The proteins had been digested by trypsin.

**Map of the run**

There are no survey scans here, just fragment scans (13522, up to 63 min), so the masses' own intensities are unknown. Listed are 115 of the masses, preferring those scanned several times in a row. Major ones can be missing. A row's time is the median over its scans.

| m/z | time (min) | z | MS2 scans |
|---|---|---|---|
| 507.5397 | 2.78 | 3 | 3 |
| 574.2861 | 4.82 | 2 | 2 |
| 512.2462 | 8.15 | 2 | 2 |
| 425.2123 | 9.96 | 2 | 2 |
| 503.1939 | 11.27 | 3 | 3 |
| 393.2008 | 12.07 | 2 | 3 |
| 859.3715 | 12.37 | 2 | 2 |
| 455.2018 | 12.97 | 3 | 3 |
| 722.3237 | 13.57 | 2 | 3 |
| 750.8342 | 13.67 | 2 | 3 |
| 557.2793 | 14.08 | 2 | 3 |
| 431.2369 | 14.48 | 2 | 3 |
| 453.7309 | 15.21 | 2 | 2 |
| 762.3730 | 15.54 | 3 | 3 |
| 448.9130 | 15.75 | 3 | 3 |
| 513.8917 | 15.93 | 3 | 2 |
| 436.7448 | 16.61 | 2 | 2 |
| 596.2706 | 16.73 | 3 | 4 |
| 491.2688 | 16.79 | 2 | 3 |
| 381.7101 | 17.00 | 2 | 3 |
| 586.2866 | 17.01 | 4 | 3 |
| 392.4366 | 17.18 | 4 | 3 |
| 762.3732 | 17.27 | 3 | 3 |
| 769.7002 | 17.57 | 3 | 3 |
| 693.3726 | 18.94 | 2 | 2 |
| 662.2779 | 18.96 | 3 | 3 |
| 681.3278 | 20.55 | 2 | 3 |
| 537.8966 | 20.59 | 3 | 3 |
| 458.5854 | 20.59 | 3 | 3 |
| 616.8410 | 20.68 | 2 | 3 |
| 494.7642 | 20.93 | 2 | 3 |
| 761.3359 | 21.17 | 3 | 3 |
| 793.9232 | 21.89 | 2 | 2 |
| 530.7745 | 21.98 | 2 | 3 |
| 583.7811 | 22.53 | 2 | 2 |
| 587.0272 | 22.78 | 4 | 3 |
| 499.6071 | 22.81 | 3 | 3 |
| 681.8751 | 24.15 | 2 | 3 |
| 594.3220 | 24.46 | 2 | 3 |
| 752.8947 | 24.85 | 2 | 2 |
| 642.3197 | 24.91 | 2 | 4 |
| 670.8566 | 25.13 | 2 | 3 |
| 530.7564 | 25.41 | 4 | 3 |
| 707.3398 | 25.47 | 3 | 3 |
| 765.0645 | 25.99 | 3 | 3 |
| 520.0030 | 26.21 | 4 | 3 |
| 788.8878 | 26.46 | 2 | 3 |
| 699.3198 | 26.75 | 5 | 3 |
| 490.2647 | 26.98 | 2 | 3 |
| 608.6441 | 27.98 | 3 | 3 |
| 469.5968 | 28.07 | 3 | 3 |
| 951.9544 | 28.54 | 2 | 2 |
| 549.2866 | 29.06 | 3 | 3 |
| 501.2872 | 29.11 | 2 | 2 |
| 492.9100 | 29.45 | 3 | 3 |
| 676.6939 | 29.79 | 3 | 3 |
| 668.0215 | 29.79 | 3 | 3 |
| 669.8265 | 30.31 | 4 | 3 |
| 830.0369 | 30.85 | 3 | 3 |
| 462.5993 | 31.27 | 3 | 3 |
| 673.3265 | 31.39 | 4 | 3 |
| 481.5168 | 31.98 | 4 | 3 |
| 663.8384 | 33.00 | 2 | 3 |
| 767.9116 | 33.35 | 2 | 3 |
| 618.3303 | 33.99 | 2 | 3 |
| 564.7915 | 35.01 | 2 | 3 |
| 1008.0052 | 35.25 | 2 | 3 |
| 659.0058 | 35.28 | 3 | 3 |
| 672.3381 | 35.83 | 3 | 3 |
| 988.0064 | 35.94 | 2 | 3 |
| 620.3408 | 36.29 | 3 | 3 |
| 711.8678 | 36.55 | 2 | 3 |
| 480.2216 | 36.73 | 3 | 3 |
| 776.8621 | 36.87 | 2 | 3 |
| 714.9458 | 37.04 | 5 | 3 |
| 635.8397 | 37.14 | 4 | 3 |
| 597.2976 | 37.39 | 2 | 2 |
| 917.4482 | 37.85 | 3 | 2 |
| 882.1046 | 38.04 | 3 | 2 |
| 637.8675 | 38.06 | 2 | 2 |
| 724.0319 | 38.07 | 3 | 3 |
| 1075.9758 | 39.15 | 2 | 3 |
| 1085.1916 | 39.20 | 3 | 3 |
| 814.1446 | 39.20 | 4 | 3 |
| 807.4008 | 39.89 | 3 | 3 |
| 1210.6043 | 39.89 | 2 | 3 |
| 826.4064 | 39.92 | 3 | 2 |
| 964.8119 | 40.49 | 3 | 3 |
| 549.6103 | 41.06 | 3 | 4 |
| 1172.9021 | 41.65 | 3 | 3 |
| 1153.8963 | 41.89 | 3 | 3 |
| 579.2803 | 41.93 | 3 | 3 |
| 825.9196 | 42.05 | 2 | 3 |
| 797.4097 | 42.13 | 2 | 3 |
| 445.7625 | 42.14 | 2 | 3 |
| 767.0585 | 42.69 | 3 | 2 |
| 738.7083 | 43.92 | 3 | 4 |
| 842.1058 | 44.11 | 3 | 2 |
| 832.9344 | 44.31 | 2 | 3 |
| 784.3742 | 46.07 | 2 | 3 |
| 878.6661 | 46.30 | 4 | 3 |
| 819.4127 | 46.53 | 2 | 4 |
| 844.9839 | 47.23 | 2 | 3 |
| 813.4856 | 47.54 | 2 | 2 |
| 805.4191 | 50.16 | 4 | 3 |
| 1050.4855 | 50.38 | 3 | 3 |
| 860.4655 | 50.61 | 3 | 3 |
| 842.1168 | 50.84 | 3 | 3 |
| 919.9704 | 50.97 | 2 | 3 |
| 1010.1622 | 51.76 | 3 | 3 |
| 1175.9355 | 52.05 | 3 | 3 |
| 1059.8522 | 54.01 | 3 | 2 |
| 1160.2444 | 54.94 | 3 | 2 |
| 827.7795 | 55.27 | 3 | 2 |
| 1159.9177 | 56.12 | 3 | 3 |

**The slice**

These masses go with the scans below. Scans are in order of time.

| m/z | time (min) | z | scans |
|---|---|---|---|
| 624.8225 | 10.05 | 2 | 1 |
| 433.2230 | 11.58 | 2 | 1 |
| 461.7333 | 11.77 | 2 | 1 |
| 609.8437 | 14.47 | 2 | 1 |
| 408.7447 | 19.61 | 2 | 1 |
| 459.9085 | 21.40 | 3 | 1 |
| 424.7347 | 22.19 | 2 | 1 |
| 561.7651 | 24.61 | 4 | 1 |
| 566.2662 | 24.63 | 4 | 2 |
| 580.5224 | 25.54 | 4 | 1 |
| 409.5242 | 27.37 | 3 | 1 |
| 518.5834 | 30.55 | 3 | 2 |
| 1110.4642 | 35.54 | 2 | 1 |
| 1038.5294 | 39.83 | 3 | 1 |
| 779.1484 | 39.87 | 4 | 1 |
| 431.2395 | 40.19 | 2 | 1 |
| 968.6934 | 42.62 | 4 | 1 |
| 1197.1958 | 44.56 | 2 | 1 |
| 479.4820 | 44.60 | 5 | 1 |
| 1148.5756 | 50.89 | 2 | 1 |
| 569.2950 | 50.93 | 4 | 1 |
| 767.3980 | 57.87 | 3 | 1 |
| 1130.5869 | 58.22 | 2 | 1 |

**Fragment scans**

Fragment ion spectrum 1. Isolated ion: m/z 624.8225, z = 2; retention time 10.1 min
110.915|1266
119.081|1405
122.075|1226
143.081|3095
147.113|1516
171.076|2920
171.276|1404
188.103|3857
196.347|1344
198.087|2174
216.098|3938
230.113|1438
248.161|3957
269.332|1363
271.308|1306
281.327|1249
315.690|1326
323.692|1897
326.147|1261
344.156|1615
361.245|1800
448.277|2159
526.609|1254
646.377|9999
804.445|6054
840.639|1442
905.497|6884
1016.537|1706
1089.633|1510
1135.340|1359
First choice: NTQTGTPTSITK
Match probability: 99%
Close rivals: n/a
Identified fragments:
- 147.113: y1
- 188.103: a2
- 198.087: b2-H2O
- 216.098: b2
- 230.113: int. TQ
- 248.161: y2
- 323.692: y6^2
- 326.147: b3-H2O
- 344.156: b3
- 361.245: y3
- 448.277: y4
- 646.377: y6
- 804.445: y8
- 905.497: y9

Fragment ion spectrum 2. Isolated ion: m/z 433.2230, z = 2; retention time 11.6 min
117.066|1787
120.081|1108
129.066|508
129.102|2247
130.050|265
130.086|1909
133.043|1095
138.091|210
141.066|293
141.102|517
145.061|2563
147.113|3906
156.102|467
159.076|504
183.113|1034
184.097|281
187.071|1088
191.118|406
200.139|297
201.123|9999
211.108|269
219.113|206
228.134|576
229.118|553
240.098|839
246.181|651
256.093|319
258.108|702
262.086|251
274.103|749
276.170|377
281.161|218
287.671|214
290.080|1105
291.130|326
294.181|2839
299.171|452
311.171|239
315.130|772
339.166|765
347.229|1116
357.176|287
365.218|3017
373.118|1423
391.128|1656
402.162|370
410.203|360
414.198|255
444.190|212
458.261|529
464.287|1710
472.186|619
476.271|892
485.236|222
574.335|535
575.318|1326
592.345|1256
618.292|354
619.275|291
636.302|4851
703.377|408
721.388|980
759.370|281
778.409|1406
First choice: SGEQVAFK
Match probability: 99%
Close rivals: n/a
Identified fragments:
- 117.066: a2
- 120.081: imm F
- 129.102: y1-H2O
- 130.086: y1-NH3
- 145.061: b2
- 147.113: y1
- 256.093: b3-H2O
- 274.103: b3
- 276.170: y2-H2O
- 294.181: y2
- 299.171: int. QVA
- 315.130: int. GEQ
- 339.166: int. EQV-H2O
- 357.176: int. EQV
- 365.218: y3
- 402.162: b4
- 414.198: int. GEQV
- 464.287: y4
- 575.318: y5-NH3
- 592.345: y5
- 703.377: y6-H2O
- 721.388: y6
- 778.409: y7

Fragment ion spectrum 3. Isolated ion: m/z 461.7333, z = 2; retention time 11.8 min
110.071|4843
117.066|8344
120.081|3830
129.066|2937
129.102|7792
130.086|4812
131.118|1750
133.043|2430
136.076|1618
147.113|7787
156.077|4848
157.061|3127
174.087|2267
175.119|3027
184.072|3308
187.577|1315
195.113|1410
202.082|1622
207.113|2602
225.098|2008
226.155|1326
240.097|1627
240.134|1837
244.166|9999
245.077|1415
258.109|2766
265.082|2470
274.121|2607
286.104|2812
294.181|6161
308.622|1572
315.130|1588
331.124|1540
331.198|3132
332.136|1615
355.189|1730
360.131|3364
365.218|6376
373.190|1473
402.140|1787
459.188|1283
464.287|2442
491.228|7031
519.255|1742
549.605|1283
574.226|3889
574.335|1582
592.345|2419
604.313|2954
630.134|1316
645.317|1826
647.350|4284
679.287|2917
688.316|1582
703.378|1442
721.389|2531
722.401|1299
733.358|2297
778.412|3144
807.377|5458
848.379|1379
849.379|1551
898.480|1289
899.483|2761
Against scan 2, the neutral mass is about 57.02 Da heavier. Shared peaks include that scan's y1, y2, y3, y4, y5, y6 and y7. Moved by the same mass: scan 2's b2 to 202.082, b3 to 331.124, b4 to 459.188.
First choice: (cam)-SGEQVAFK
Match probability: 90%
Close rivals: n/a
Identified fragments:
- 117.066: a1
- 120.081: imm F
- 129.102: y1-H2O
- 130.086: y1-NH3
- 147.113: y1
- 174.087: a2
- 184.072: b2-H2O
- 202.082: b2
- 294.181: y2
- 315.130: int. GEQ
- 331.124: b3
- 365.218: y3
- 459.188: b4
- 464.287: y4
- 592.345: y5
- 703.378: y6-H2O
- 721.389: y6
- 778.412: y7

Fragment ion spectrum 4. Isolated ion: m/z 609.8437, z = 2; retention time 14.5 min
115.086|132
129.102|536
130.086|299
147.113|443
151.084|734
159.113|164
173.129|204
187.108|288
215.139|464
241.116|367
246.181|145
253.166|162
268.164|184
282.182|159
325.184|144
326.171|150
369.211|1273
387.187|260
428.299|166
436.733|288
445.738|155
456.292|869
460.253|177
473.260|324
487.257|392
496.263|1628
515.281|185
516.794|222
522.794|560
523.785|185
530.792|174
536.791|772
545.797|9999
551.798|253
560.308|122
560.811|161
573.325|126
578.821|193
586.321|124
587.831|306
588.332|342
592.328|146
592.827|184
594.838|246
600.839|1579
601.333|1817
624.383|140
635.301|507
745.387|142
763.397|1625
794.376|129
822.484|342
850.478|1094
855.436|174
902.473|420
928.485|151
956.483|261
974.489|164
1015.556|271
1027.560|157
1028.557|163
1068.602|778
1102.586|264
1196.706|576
First choice: VSIRPAPETVK, carrying a sodium ion in place of a proton (+21.982 Da) at an undetermined site
Match probability: 90%
Close rivals: n/a
Identified fragments:
- 129.102: y1-H2O
- 130.086: y1-NH3
- 147.113: y1
- 159.113: a2
- 187.108: b2
- 246.181: y2
- 282.182: b3-H2O
- 428.299: a4
- 436.733: b8^2
- 456.292: b4
- 460.253: y8^2
- 487.257: b9^2
- 516.794: y9^2
- 536.791: b10^2
- 551.798: y10-NH3^2
- 560.308: y10^2
- 560.811: y10^2 M+1
- 600.839: parent-H2O^2
- 601.333: parent-NH3^2
- 624.383: b6
- 745.387: y7-H2O
- 763.397: y7
- 855.436: b8-NH3
- 902.473: y8-NH3
- 956.483: b9-NH3
- 1015.556: y9-NH3
- 1102.586: y10-NH3

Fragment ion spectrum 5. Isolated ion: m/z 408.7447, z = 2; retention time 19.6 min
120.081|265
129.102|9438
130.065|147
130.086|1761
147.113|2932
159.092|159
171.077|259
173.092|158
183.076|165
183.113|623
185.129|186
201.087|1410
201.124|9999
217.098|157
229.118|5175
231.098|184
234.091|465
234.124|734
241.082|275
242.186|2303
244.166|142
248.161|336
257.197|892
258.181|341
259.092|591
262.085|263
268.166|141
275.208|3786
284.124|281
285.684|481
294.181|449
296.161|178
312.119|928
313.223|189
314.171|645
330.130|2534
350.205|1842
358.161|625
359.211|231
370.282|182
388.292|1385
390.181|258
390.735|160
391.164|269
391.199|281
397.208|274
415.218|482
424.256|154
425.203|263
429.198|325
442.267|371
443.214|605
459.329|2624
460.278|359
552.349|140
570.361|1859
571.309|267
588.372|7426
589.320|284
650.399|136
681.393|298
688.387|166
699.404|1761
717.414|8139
First choice: VEEALKK
Match probability: 75%
Close rivals: n/a
Identified fragments:
- 129.102: y1-H2O
- 130.086: y1-NH3
- 147.113: y1
- 173.092: int. EA-CO
- 183.076: int. EA-H2O
- 185.129: int. AL
- 201.087: int. EA
- 201.124: a2
- 229.118: b2
- 231.098: int. EE-CO
- 241.082: int. EE-H2O
- 242.186: int. LK
- 257.197: y2-H2O
- 258.181: y2-NH3
- 259.092: int. EE
- 275.208: y2
- 285.684: y5-H2O^2
- 296.161: int. EAL-H2O
- 312.119: int. EEA-H2O
- 313.223: int. ALK
- 314.171: int. EAL
- 330.130: int. EEA
- 350.205: y6-H2O^2
- 358.161: b3
- 359.211: y6^2
- 370.282: y3-H2O
- 388.292: y3
- 429.198: b4
- 442.267: int. EALK
- 443.214: int. EEAL
- 459.329: y4
- 570.361: y5-H2O
- 588.372: y5
- 699.404: y6-H2O
- 717.414: y6

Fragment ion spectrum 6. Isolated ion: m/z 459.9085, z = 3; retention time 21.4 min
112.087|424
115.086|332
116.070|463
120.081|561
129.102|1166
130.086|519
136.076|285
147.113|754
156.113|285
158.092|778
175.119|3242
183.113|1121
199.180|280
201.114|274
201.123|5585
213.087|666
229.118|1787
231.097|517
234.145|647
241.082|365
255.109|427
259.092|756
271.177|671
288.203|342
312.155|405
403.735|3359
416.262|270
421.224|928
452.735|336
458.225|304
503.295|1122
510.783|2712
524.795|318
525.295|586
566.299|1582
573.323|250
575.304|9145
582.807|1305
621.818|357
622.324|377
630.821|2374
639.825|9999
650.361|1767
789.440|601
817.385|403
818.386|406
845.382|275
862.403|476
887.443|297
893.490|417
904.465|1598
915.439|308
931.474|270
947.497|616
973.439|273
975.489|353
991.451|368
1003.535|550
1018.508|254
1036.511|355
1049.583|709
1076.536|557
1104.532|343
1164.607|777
First choice: VEEVDRFSQLR
Match probability: 99%
Close rivals: n/a
Identified fragments:
- 112.087: imm R-NH3
- 120.081: imm F
- 158.092: y1-NH3
- 175.119: y1
- 201.123: a2
- 229.118: b2
- 231.097: int. EE-CO
- 241.082: int. EE-H2O
- 259.092: int. EE
- 271.177: y2-NH3
- 288.203: y2
- 403.735: y6^2
- 416.262: y3
- 452.735: y7-NH3^2
- 503.295: y4
- 510.783: y8^2
- 566.299: y9-H2O^2
- 575.304: y9^2
- 630.821: y10-H2O^2
- 639.825: y10^2
- 650.361: y5
- 789.440: y6-NH3
- 904.465: y7-NH3
- 1003.535: y8-NH3

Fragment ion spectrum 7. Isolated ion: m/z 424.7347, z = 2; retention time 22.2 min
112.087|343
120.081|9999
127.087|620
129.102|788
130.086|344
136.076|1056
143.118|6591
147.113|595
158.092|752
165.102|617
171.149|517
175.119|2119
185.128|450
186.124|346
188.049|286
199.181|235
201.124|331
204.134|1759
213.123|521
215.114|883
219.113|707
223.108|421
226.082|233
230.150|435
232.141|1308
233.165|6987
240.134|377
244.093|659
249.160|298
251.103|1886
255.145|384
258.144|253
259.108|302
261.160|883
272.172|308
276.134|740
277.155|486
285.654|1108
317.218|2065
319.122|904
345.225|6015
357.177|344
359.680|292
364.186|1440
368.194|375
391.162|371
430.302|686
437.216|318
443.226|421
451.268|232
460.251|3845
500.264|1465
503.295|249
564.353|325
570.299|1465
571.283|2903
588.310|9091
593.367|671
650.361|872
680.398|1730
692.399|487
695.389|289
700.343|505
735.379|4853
First choice: LFQDLGR
Match probability: 99%
Close rivals: n/a
Identified fragments:
- 112.087: imm R-NH3
- 120.081: imm F
- 158.092: y1-NH3
- 175.119: y1
- 215.114: y2-NH3
- 232.141: y2
- 233.165: a2
- 244.093: int. QD
- 261.160: b2
- 276.134: int. FQ
- 285.654: y5-H2O^2
- 345.225: y3
- 357.177: int. QDL
- 359.680: y6-NH3^2
- 368.194: y6^2
- 391.162: int. FQD
- 443.226: y4-NH3
- 460.251: y4
- 570.299: y5-H2O
- 571.283: y5-NH3
- 588.310: y5
- 735.379: y6

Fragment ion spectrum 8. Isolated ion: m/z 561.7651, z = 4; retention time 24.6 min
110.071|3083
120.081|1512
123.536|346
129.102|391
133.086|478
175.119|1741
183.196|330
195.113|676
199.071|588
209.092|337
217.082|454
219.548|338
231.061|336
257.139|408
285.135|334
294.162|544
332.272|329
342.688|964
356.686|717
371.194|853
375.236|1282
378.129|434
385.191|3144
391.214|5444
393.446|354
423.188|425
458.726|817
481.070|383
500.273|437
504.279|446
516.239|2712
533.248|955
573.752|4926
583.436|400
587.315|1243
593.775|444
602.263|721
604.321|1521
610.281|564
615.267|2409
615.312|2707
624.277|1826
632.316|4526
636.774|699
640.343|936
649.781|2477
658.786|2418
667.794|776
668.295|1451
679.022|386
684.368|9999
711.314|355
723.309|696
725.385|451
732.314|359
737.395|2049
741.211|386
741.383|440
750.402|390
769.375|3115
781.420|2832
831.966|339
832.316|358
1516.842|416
First choice: NRDFVHFDDTSEPPT(-h2o)ETVR
Match probability: 85%
Close rivals: n/a
Identified fragments:
- 110.071: imm H
- 120.081: imm F
- 175.119: y1
- 195.113: int. PP
- 199.071: int. DT-H2O
- 217.082: int. DT
- 231.061: int. DD
- 257.139: int. HF-CO
- 285.135: int. HF
- 294.162: y5^2
- 342.688: y6^2
- 375.236: y3
- 378.129: int. FDD
- 385.191: b6^2
- 391.214: y7^2
- 458.726: b7^2
- 504.279: y4
- 516.239: b8^2
- 533.248: b4
- 573.752: b9^2
- 587.315: y5
- 604.321: a5
- 615.267: b10-H2O^2
- 624.277: b10^2
- 632.316: b5
- 658.786: b11-H2O^2
- 667.794: b11^2
- 684.368: y6
- 723.309: b12-H2O^2
- 732.314: b12^2
- 741.383: a6
- 769.375: b6
- 781.420: y7

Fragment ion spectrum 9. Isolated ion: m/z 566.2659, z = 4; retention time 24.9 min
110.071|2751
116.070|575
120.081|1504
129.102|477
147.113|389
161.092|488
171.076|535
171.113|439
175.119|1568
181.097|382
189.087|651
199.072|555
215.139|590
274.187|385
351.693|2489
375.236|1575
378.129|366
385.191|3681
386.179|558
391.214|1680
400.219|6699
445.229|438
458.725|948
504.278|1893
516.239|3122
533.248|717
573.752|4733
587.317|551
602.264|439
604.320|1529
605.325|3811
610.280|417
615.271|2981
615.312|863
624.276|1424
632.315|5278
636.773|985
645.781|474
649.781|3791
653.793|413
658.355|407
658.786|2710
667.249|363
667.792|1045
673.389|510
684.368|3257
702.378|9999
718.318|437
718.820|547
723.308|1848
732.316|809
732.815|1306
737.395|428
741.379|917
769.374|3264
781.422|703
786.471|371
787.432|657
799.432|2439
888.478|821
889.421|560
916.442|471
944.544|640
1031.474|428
Compared with scan 8, this peptide measures about 18.00 Da heavier. Shared peaks include scan 8's b8^2, b9^2, b10^2, b11^2, b12^2, y1, y3 and y4. Shifted by that mass, divided by the ion's charge: scan 8's y5 to 605.325, y6 to 702.378, y6^2 to 351.693, y7 to 799.432, y7^2 to 400.219.
First choice: NRDFVHFDDTSEPPTETVR
Match probability: 99%
Close rivals: n/a
Identified fragments:
- 110.071: imm H
- 120.081: imm F
- 161.092: int. TS-CO
- 171.076: int. TS-H2O
- 175.119: y1
- 189.087: int. TS
- 274.187: y2
- 351.693: y6^2
- 375.236: y3
- 378.129: int. FDD
- 385.191: b6^2
- 386.179: b3
- 391.214: y7-H2O^2
- 400.219: y7^2
- 458.725: b7^2
- 504.278: y4
- 516.239: b8^2
- 533.248: b4
- 573.752: b9^2
- 587.317: y5-H2O
- 604.320: a5
- 605.325: y5
- 615.271: b10-H2O^2
- 624.276: b10^2
- 632.315: b5
- 658.786: b11-H2O^2
- 667.792: b11^2
- 684.368: y6-H2O
- 702.378: y6
- 723.308: b12-H2O^2
- 732.316: b12^2
- 732.815: b12^2 M+1
- 741.379: a6
- 769.374: b6
- 781.422: y7-H2O
- 799.432: y7
- 916.442: b7
- 1031.474: b8

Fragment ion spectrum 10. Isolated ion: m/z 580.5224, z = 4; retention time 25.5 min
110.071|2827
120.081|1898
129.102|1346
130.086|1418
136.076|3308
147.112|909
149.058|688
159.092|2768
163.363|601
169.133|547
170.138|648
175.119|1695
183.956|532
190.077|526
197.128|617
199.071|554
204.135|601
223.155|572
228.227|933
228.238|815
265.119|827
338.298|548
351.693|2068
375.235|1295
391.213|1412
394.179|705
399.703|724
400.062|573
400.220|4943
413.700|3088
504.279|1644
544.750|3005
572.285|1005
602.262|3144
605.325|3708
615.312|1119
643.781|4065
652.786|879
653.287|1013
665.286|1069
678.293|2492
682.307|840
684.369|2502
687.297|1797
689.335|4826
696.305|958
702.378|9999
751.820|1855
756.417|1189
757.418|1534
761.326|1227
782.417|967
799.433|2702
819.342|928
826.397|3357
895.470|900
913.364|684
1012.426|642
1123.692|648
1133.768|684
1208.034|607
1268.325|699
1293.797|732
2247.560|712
Against scan 9, this peptide measures about 57.03 Da heavier. The peaks in common include that scan's y1, y3, y4, y5, y6, y6^2, y7 and y7^2. Moved by the same mass, divided by the ion's charge: that scan's b5 to 689.335, b6 to 826.397, b6^2 to 413.700, b8^2 to 544.750, b9^2 to 602.262.
First choice: (cam)-NRDFVHFDDTSEPPTETVR
Match probability: 60%
Close rivals: NRD(cam)FVHFDDTSEPPTETVR [10%]
Identified fragments, taking the likeliest candidate:
- 110.071: imm H
- 120.081: imm F
- 175.119: y1
- 351.693: y6^2
- 375.235: y3
- 391.213: y7-H2O^2
- 400.220: y7^2
- 413.700: b6^2
- 504.279: y4
- 544.750: b8^2
- 602.262: b9^2
- 605.325: y5
- 643.781: b10-H2O^2
- 652.786: b10^2
- 653.287: b10^2 M+1
- 684.369: y6-H2O
- 687.297: b11-H2O^2
- 689.335: b5
- 696.305: b11^2
- 702.378: y6
- 751.820: b12-H2O^2
- 799.433: y7
- 826.397: b6

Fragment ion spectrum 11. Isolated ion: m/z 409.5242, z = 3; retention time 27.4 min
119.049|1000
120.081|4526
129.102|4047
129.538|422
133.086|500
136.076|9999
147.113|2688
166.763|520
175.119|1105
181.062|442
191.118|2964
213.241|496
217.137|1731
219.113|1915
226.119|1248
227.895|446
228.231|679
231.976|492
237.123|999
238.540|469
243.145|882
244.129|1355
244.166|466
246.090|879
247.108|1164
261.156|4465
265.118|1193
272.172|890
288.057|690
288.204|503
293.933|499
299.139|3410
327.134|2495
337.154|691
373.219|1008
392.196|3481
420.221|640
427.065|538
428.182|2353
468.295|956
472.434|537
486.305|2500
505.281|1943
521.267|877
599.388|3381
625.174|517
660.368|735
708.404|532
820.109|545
First choice: YYTYMIMNK
Match probability: 99%
Close rivals: n/a
Identified fragments:
- 129.102: y1-H2O
- 136.076: imm Y
- 147.113: y1
- 237.123: int. YT-CO
- 243.145: y2-H2O
- 244.129: y2-NH3
- 246.090: int. MN
- 247.108: int. YT-H2O
- 261.156: y2
- 265.118: int. YT
- 299.139: a2
- 327.134: b2
- 392.196: y3
- 428.182: b3
- 505.281: y4

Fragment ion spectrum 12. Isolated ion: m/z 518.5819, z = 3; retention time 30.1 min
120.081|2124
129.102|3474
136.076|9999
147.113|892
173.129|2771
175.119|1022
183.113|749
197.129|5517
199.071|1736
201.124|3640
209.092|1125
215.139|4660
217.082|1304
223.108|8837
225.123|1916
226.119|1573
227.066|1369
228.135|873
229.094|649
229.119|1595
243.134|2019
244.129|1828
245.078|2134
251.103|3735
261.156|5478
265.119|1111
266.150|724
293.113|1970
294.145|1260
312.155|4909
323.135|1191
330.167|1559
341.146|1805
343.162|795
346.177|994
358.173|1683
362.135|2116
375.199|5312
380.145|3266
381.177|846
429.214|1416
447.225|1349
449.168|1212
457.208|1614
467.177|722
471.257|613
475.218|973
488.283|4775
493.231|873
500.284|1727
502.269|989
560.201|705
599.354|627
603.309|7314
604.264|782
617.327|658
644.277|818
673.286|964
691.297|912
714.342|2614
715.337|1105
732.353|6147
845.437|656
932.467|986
First choice: ELSYESLEDLNNK
Match probability: 99%
Close rivals: n/a
Identified fragments:
- 129.102: y1-H2O
- 136.076: imm Y
- 147.113: y1
- 173.129: int. LS-CO
- 183.113: int. LS-H2O
- 199.071: int. ES-H2O
- 201.124: int. LS
- 215.139: a2
- 217.082: int. ES
- 223.108: int. SY-CO
- 225.123: b2-H2O
- 227.066: int. ED-H2O
- 228.135: int. LN
- 229.094: int. NN
- 229.119: int. DL
- 243.134: b2
- 244.129: y2-NH3
- 245.078: int. ED
- 251.103: int. SY
- 261.156: y2
- 265.119: int. YE-CO
- 293.113: int. YE
- 312.155: b3-H2O
- 330.167: b3
- 343.162: int. DLN
- 358.173: y3-NH3
- 362.135: int. SYE-H2O
- 375.199: y3
- 380.145: int. SYE
- 467.177: int. SYES
- 471.257: y4-NH3
- 475.218: b4-H2O
- 488.283: y4
- 493.231: b4
- 603.309: y5
- 604.264: b5-H2O
- 691.297: b6-H2O
- 714.342: y6-H2O
- 732.353: y6
- 845.437: y7
- 932.467: y8

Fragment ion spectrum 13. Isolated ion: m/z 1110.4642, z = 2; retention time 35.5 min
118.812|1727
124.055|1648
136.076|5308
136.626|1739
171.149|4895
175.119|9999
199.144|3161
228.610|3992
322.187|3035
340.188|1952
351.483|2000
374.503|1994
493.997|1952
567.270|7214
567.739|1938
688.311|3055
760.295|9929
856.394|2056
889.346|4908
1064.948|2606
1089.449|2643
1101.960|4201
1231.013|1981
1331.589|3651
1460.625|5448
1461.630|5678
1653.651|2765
First choice: VVYTC(cam)DEGYQMVGEMNFR, carrying a sodium ion in place of a proton (+21.982 Da) at an undetermined site
Match probability: 40%
Close rivals: n/a
Identified fragments:
- 136.076: imm Y
- 171.149: a2
- 175.119: y1
- 199.144: b2
- 322.187: y2
- 567.270: y4
- 760.295: b6
- 1331.589: y11
- 1460.625: y12
- 1461.630: y12 M+1
- 1653.651: b14

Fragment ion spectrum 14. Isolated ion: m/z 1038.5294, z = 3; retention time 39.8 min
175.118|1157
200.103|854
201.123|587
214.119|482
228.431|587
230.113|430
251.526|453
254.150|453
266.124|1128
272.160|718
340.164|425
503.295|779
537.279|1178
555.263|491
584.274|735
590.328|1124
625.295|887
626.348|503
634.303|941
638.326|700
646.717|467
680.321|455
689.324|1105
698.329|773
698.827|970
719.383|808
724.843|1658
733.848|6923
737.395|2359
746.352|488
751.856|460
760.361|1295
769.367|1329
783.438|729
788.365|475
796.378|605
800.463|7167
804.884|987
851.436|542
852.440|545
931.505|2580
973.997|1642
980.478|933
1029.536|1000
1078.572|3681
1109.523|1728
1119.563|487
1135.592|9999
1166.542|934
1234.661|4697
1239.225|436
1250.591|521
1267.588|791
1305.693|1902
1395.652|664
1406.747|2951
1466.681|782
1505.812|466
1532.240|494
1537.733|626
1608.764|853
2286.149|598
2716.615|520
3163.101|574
First choice: HQGTITVNEEGTQAAAVTAVGFMPLSTQVR
Match probability: 99%
Close rivals: n/a
Identified fragments:
- 175.118: y1
- 200.103: int. QA
- 201.123: int. TV
- 214.119: int. VN
- 230.113: int. TQ
- 254.150: int. GTI-H2O
- 266.124: b2
- 272.160: int. GTI
- 503.295: y4
- 537.279: b5
- 555.263: b10^2
- 590.328: y5
- 625.295: b12-H2O^2
- 626.348: int. PLSTQV
- 634.303: b12^2
- 638.326: b6
- 689.324: b13-H2O^2
- 698.329: b13^2
- 698.827: b13^2 M+1
- 719.383: b7-H2O
- 724.843: b14-H2O^2
- 733.848: b14^2
- 737.395: b7
- 760.361: b15-H2O^2
- 769.367: b15^2
- 783.438: y7-NH3
- 796.378: b16-NH3^2
- 800.463: y7
- 804.884: b16^2
- 851.436: b8
- 852.440: b8 M+1
- 931.505: y8
- 980.478: b9
- 1078.572: y9
- 1109.523: b10
- 1135.592: y10
- 1166.542: b11
- 1234.661: y11
- 1267.588: b12
- 1305.693: y12
- 1395.652: b13
- 1406.747: y13
- 1466.681: b14
- 1505.812: y14
- 1537.733: b15
- 1608.764: b16

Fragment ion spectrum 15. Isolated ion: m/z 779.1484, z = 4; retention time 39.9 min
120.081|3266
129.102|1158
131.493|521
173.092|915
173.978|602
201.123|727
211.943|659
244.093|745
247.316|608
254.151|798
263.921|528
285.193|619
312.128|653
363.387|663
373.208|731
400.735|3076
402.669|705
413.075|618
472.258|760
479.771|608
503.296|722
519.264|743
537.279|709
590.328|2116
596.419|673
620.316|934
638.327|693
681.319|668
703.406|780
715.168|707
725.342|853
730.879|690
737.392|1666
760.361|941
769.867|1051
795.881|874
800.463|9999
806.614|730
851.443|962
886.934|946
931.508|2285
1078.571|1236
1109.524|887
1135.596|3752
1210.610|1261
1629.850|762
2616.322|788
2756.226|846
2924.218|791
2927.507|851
The same neutral mass as scan 14, in a different charge state and at about the same time. Recurring here: scan 14's b8, b10, y4, y5, y7, y8, y9 and y10.
First choice: HQGTITVNEEGTQAAAVTAVGFMPLSTQVR
Match probability: 90%
Close rivals: n/a
Identified fragments:
- 120.081: imm F
- 173.092: int. TA
- 201.123: int. TV
- 244.093: int. NE
- 373.208: int. GTIT
- 400.735: y7^2
- 503.296: y4
- 519.264: b5-H2O
- 537.279: b5
- 590.328: y5
- 620.316: b6-H2O
- 638.327: b6
- 703.406: y6
- 725.342: b14-NH3^2
- 737.392: b7
- 760.361: b15-H2O^2
- 795.881: b16-H2O^2
- 800.463: y7
- 851.443: b8
- 931.508: y8
- 1078.571: y9
- 1109.524: b10
- 1135.596: y10

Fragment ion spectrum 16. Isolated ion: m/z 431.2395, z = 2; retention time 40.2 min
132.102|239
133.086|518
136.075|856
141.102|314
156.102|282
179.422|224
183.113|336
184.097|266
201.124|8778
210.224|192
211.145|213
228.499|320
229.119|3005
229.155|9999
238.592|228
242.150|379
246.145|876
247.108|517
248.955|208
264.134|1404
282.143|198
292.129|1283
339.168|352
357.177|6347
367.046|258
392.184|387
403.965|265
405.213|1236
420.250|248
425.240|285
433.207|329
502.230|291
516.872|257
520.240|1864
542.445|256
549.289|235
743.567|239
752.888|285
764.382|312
First choice: DIQYLPL
Match probability: 95%
Close rivals: n/a
Identified fragments:
- 132.102: y1
- 136.075: imm Y
- 201.124: a2
- 211.145: y2-H2O
- 229.119: b2
- 229.155: y2
- 242.150: int. IQ
- 264.134: int. QY-CO
- 292.129: int. QY
- 339.168: b3-H2O
- 357.177: b3
- 405.213: int. IQY
- 502.230: b4-H2O
- 520.240: b4

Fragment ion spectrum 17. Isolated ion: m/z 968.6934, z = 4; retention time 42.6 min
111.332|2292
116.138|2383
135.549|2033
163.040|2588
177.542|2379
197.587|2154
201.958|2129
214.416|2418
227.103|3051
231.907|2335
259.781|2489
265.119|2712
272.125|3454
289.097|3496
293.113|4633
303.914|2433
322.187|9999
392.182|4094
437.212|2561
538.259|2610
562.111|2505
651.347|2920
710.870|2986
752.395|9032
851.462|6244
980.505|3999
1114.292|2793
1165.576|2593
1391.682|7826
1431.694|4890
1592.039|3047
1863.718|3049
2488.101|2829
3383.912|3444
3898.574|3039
First choice: DGVGDAC(cam)QGDFDADKVVDKIDVC(cam)PENAEVTLTDFR at M+1
Match probability: 90%
Close rivals: n/a
Identified fragments:
- 227.103: int. PE
- 272.125: b3
- 289.097: int. C(cam)Q
- 322.187: y2
- 437.212: y3
- 538.259: y4
- 651.347: y5
- 752.395: y6
- 851.462: y7
- 980.505: y8
- 1165.576: y10
- 1391.682: y12

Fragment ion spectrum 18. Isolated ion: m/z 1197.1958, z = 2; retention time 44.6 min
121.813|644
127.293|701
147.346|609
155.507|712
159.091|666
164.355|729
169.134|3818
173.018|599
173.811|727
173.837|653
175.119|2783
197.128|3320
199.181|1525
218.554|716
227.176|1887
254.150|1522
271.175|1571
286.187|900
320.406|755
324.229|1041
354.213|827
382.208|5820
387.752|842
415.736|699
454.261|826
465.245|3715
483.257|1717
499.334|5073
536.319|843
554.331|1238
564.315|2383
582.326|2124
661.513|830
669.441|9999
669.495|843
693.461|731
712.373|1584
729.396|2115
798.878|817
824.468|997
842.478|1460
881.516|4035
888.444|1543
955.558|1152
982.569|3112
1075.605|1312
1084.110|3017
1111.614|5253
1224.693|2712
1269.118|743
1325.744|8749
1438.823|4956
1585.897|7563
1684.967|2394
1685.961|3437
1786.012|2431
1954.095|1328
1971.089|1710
First choice: LLPVGQTVFITIETPDGIPVKR
Match probability: 99%
Close rivals: n/a
Identified fragments:
- 169.134: int. PV-CO
- 175.119: y1
- 197.128: int. PV
- 199.181: a2
- 227.176: b2
- 254.150: int. PVG
- 286.187: y2-NH3
- 324.229: b3
- 382.208: int. PVGQ
- 483.257: int. PVGQT
- 499.334: y4
- 582.326: int. PVGQTV
- 669.441: y6
- 881.516: y8
- 955.558: b9
- 982.569: y9
- 1075.605: y20-NH3^2
- 1084.110: y20^2
- 1111.614: y10
- 1224.693: y11
- 1325.744: y12
- 1438.823: y13
- 1585.897: y14
- 1684.967: y15
- 1685.961: y15 M+1
- 1786.012: y16
- 1971.089: y18

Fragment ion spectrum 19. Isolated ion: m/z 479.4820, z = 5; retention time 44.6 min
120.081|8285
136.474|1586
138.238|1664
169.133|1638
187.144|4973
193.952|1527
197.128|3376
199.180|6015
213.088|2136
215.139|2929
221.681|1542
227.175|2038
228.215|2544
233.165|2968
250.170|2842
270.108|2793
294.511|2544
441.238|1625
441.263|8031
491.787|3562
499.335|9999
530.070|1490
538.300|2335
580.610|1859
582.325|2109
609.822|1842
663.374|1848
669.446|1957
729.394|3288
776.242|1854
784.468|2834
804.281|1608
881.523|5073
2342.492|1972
Same neutral mass as scan 18, at another charge and at about the same time. Recurring here: scan 18's b2, y4, y6 and y8.
First choice: LLPVGQTVFITIETPDGIPVKR
Match probability: 90%
Close rivals: n/a
Identified fragments:
- 120.081: imm F
- 169.133: int. PV-CO
- 187.144: int. IT-CO
- 197.128: int. PV
- 199.180: a2
- 213.088: int. PD
- 215.139: int. IT
- 227.175: b2
- 250.170: y4^2
- 270.108: int. PDG
- 294.511: y8^3
- 441.263: y8^2
- 491.787: y9^2
- 499.335: y4
- 582.325: int. PVGQTV
- 663.374: y12^2
- 669.446: y6
- 784.468: y7
- 881.523: y8

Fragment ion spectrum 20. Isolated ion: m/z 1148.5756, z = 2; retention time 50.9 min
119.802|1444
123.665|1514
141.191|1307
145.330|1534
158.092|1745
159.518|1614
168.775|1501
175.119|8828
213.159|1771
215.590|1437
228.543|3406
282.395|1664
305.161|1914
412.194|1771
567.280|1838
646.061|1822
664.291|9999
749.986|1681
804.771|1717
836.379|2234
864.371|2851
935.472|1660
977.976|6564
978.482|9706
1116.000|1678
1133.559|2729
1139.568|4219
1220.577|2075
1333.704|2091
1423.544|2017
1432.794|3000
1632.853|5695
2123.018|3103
First choice: IVEGQDAEVGLSPWQVMLFR, carrying a sodium ion in place of a proton (+21.982 Da) at an undetermined site
Match probability: 40%
Close rivals: n/a
Identified fragments:
- 158.092: y1-NH3
- 175.119: y1
- 213.159: b2
- 305.161: y2-NH3
- 412.194: int. PWQ
- 664.291: b6
- 836.379: a8
- 864.371: b8
- 1133.559: b11
- 1139.568: parent-H2O^2
- 1220.577: b12
- 1333.704: y11
- 1432.794: y12
- 1632.853: y14

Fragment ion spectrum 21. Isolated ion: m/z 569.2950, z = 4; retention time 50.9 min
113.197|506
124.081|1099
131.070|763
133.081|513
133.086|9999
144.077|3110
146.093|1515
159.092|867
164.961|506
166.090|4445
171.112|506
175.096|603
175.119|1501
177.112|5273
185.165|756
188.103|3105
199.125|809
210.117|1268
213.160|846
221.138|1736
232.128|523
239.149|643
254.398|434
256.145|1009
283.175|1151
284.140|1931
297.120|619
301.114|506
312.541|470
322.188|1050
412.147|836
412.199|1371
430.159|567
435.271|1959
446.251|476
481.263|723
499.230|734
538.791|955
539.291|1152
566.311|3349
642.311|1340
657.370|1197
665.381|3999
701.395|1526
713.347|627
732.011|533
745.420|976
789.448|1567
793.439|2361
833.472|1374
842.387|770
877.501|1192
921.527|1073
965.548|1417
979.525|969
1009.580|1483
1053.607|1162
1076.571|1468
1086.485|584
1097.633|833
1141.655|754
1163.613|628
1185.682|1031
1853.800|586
First choice: IVEGQDAEVGLSPWQVMLFR
Match probability: 99%
Close rivals: n/a
Identified fragments:
- 159.092: imm W
- 175.119: y1
- 185.165: a2
- 213.160: b2
- 301.114: int. GQD
- 322.188: y2
- 412.199: int. PWQ
- 430.159: int. EGQD
- 435.271: y3
- 499.230: int. SPWQ
- 538.791: y8^2
- 539.291: y8^2 M+1
- 566.311: y4
- 642.311: b6
- 665.381: y5
- 713.347: b7
- 793.439: y6
- 842.387: b8
- 979.525: y7
- 1076.571: y8
- 1163.613: y9

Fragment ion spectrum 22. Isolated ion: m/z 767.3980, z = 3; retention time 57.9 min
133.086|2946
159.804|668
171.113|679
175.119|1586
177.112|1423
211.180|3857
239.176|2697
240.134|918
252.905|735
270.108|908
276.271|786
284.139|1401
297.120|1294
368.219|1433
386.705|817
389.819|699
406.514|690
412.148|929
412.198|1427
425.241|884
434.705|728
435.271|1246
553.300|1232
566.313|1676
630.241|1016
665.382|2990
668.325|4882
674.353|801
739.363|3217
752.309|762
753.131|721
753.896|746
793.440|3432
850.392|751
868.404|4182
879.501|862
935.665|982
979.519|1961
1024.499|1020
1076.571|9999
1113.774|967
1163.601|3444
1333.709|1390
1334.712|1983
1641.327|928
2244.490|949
Relative to scan 21, this peptide measures about 26.02 Da heavier. Recurring here: that scan's y1, y3, y4, y5, y6, y7, y8 and y9. Moved by the same mass: scan 21's b2 to 239.176, b6 to 668.325, b7 to 739.363, b8 to 868.404.
First choice: (+26)-IVEGQDAEVGLSPWQVMLFR
Match probability: 90%
Close rivals: n/a
Identified fragments:
- 171.113: int. GL
- 175.119: y1
- 211.180: a2
- 239.176: b2
- 284.139: int. PW
- 368.219: b3
- 412.198: int. PWQ
- 425.241: b4
- 435.271: y3
- 553.300: b5
- 566.313: y4
- 665.382: y5
- 668.325: b6
- 739.363: b7
- 793.440: y6
- 850.392: b8-H2O
- 868.404: b8
- 979.519: y7
- 1024.499: b10
- 1076.571: y8
- 1163.601: y9
- 1333.709: y11
- 1334.712: y11 M+1

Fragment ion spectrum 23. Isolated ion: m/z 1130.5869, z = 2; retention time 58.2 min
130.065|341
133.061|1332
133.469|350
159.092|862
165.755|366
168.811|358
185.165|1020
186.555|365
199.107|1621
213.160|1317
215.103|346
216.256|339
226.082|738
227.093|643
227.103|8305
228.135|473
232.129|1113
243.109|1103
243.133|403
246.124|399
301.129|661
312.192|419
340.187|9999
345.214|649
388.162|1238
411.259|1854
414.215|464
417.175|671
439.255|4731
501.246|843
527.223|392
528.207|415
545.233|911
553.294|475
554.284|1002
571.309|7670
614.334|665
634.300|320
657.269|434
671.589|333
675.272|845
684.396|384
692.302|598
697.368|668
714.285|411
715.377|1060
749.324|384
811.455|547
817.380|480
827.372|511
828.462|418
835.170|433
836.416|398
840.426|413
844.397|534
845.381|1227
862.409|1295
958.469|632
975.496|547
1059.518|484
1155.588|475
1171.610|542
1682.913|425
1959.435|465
First choice: SSQNQFGILTLSWNIPELVN
Match probability: 99%
Close rivals: n/a
Identified fragments:
- 133.061: y1
- 159.092: imm W
- 215.103: y2-NH3
- 232.129: y2
- 340.187: int. IPE
- 345.214: y3
- 388.162: int. SWN
- 414.215: int. WNI
- 417.175: b4
- 439.255: int. PELV
- 501.246: int. LSWN
- 527.223: b5-H2O
- 528.207: b5-NH3
- 545.233: b5
- 554.284: y5-NH3
- 571.309: y5
- 675.272: b6-NH3
- 684.396: y6
- 692.302: b6
- 749.324: b7
- 844.397: b8-H2O
- 845.381: b8-NH3
- 862.409: b8
- 958.469: b9-NH3
- 975.496: b9
- 1059.518: b10-NH3
- 1171.610: b11-H2O

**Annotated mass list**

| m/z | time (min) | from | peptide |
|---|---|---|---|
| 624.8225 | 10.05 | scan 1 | NTQTGTPTSITK |
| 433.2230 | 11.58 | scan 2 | SGEQVAFK |
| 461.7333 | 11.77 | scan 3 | (cam)-SGEQVAFK |
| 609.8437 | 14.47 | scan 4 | VSIRPAPETVK, carrying a sodium ion in place of a proton (+21.982 Da) at an undetermined site |
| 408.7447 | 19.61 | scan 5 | VEEALKK (uncertain) |
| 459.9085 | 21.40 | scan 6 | VEEVDRFSQLR |
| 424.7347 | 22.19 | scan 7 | LFQDLGR |
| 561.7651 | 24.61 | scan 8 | NRDFVHFDDTSEPPT(-h2o)ETVR |
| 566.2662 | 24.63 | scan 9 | NRDFVHFDDTSEPPTETVR |
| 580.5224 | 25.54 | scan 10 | (cam)-NRDFVHFDDTSEPPTETVR (uncertain) |
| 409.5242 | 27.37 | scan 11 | YYTYMIMNK |
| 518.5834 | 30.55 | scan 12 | ELSYESLEDLNNK |
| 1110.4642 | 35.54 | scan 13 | VVYTC(cam)DEGYQMVGEMNFR with a sodium ion in place of a proton (+21.982 Da); the site is not settled (only a guess) |
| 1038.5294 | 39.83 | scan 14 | HQGTITVNEEGTQAAAVTAVGFMPLSTQVR |
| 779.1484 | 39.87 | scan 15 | HQGTITVNEEGTQAAAVTAVGFMPLSTQVR |
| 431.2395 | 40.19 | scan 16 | DIQYLPL |
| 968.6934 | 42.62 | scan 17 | DGVGDAC(cam)QGDFDADKVVDKIDVC(cam)PENAEVTLTDFR at M+1 |
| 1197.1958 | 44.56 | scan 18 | LLPVGQTVFITIETPDGIPVKR |
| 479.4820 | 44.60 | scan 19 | LLPVGQTVFITIETPDGIPVKR |
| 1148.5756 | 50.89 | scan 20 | IVEGQDAEVGLSPWQVMLFR and a sodium ion in place of a proton (+21.982 Da), position not fixed by the fragments (only a guess) |
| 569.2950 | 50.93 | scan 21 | IVEGQDAEVGLSPWQVMLFR |
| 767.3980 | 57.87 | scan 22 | (+26)-IVEGQDAEVGLSPWQVMLFR |
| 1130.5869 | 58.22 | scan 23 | SSQNQFGILTLSWNIPELVN |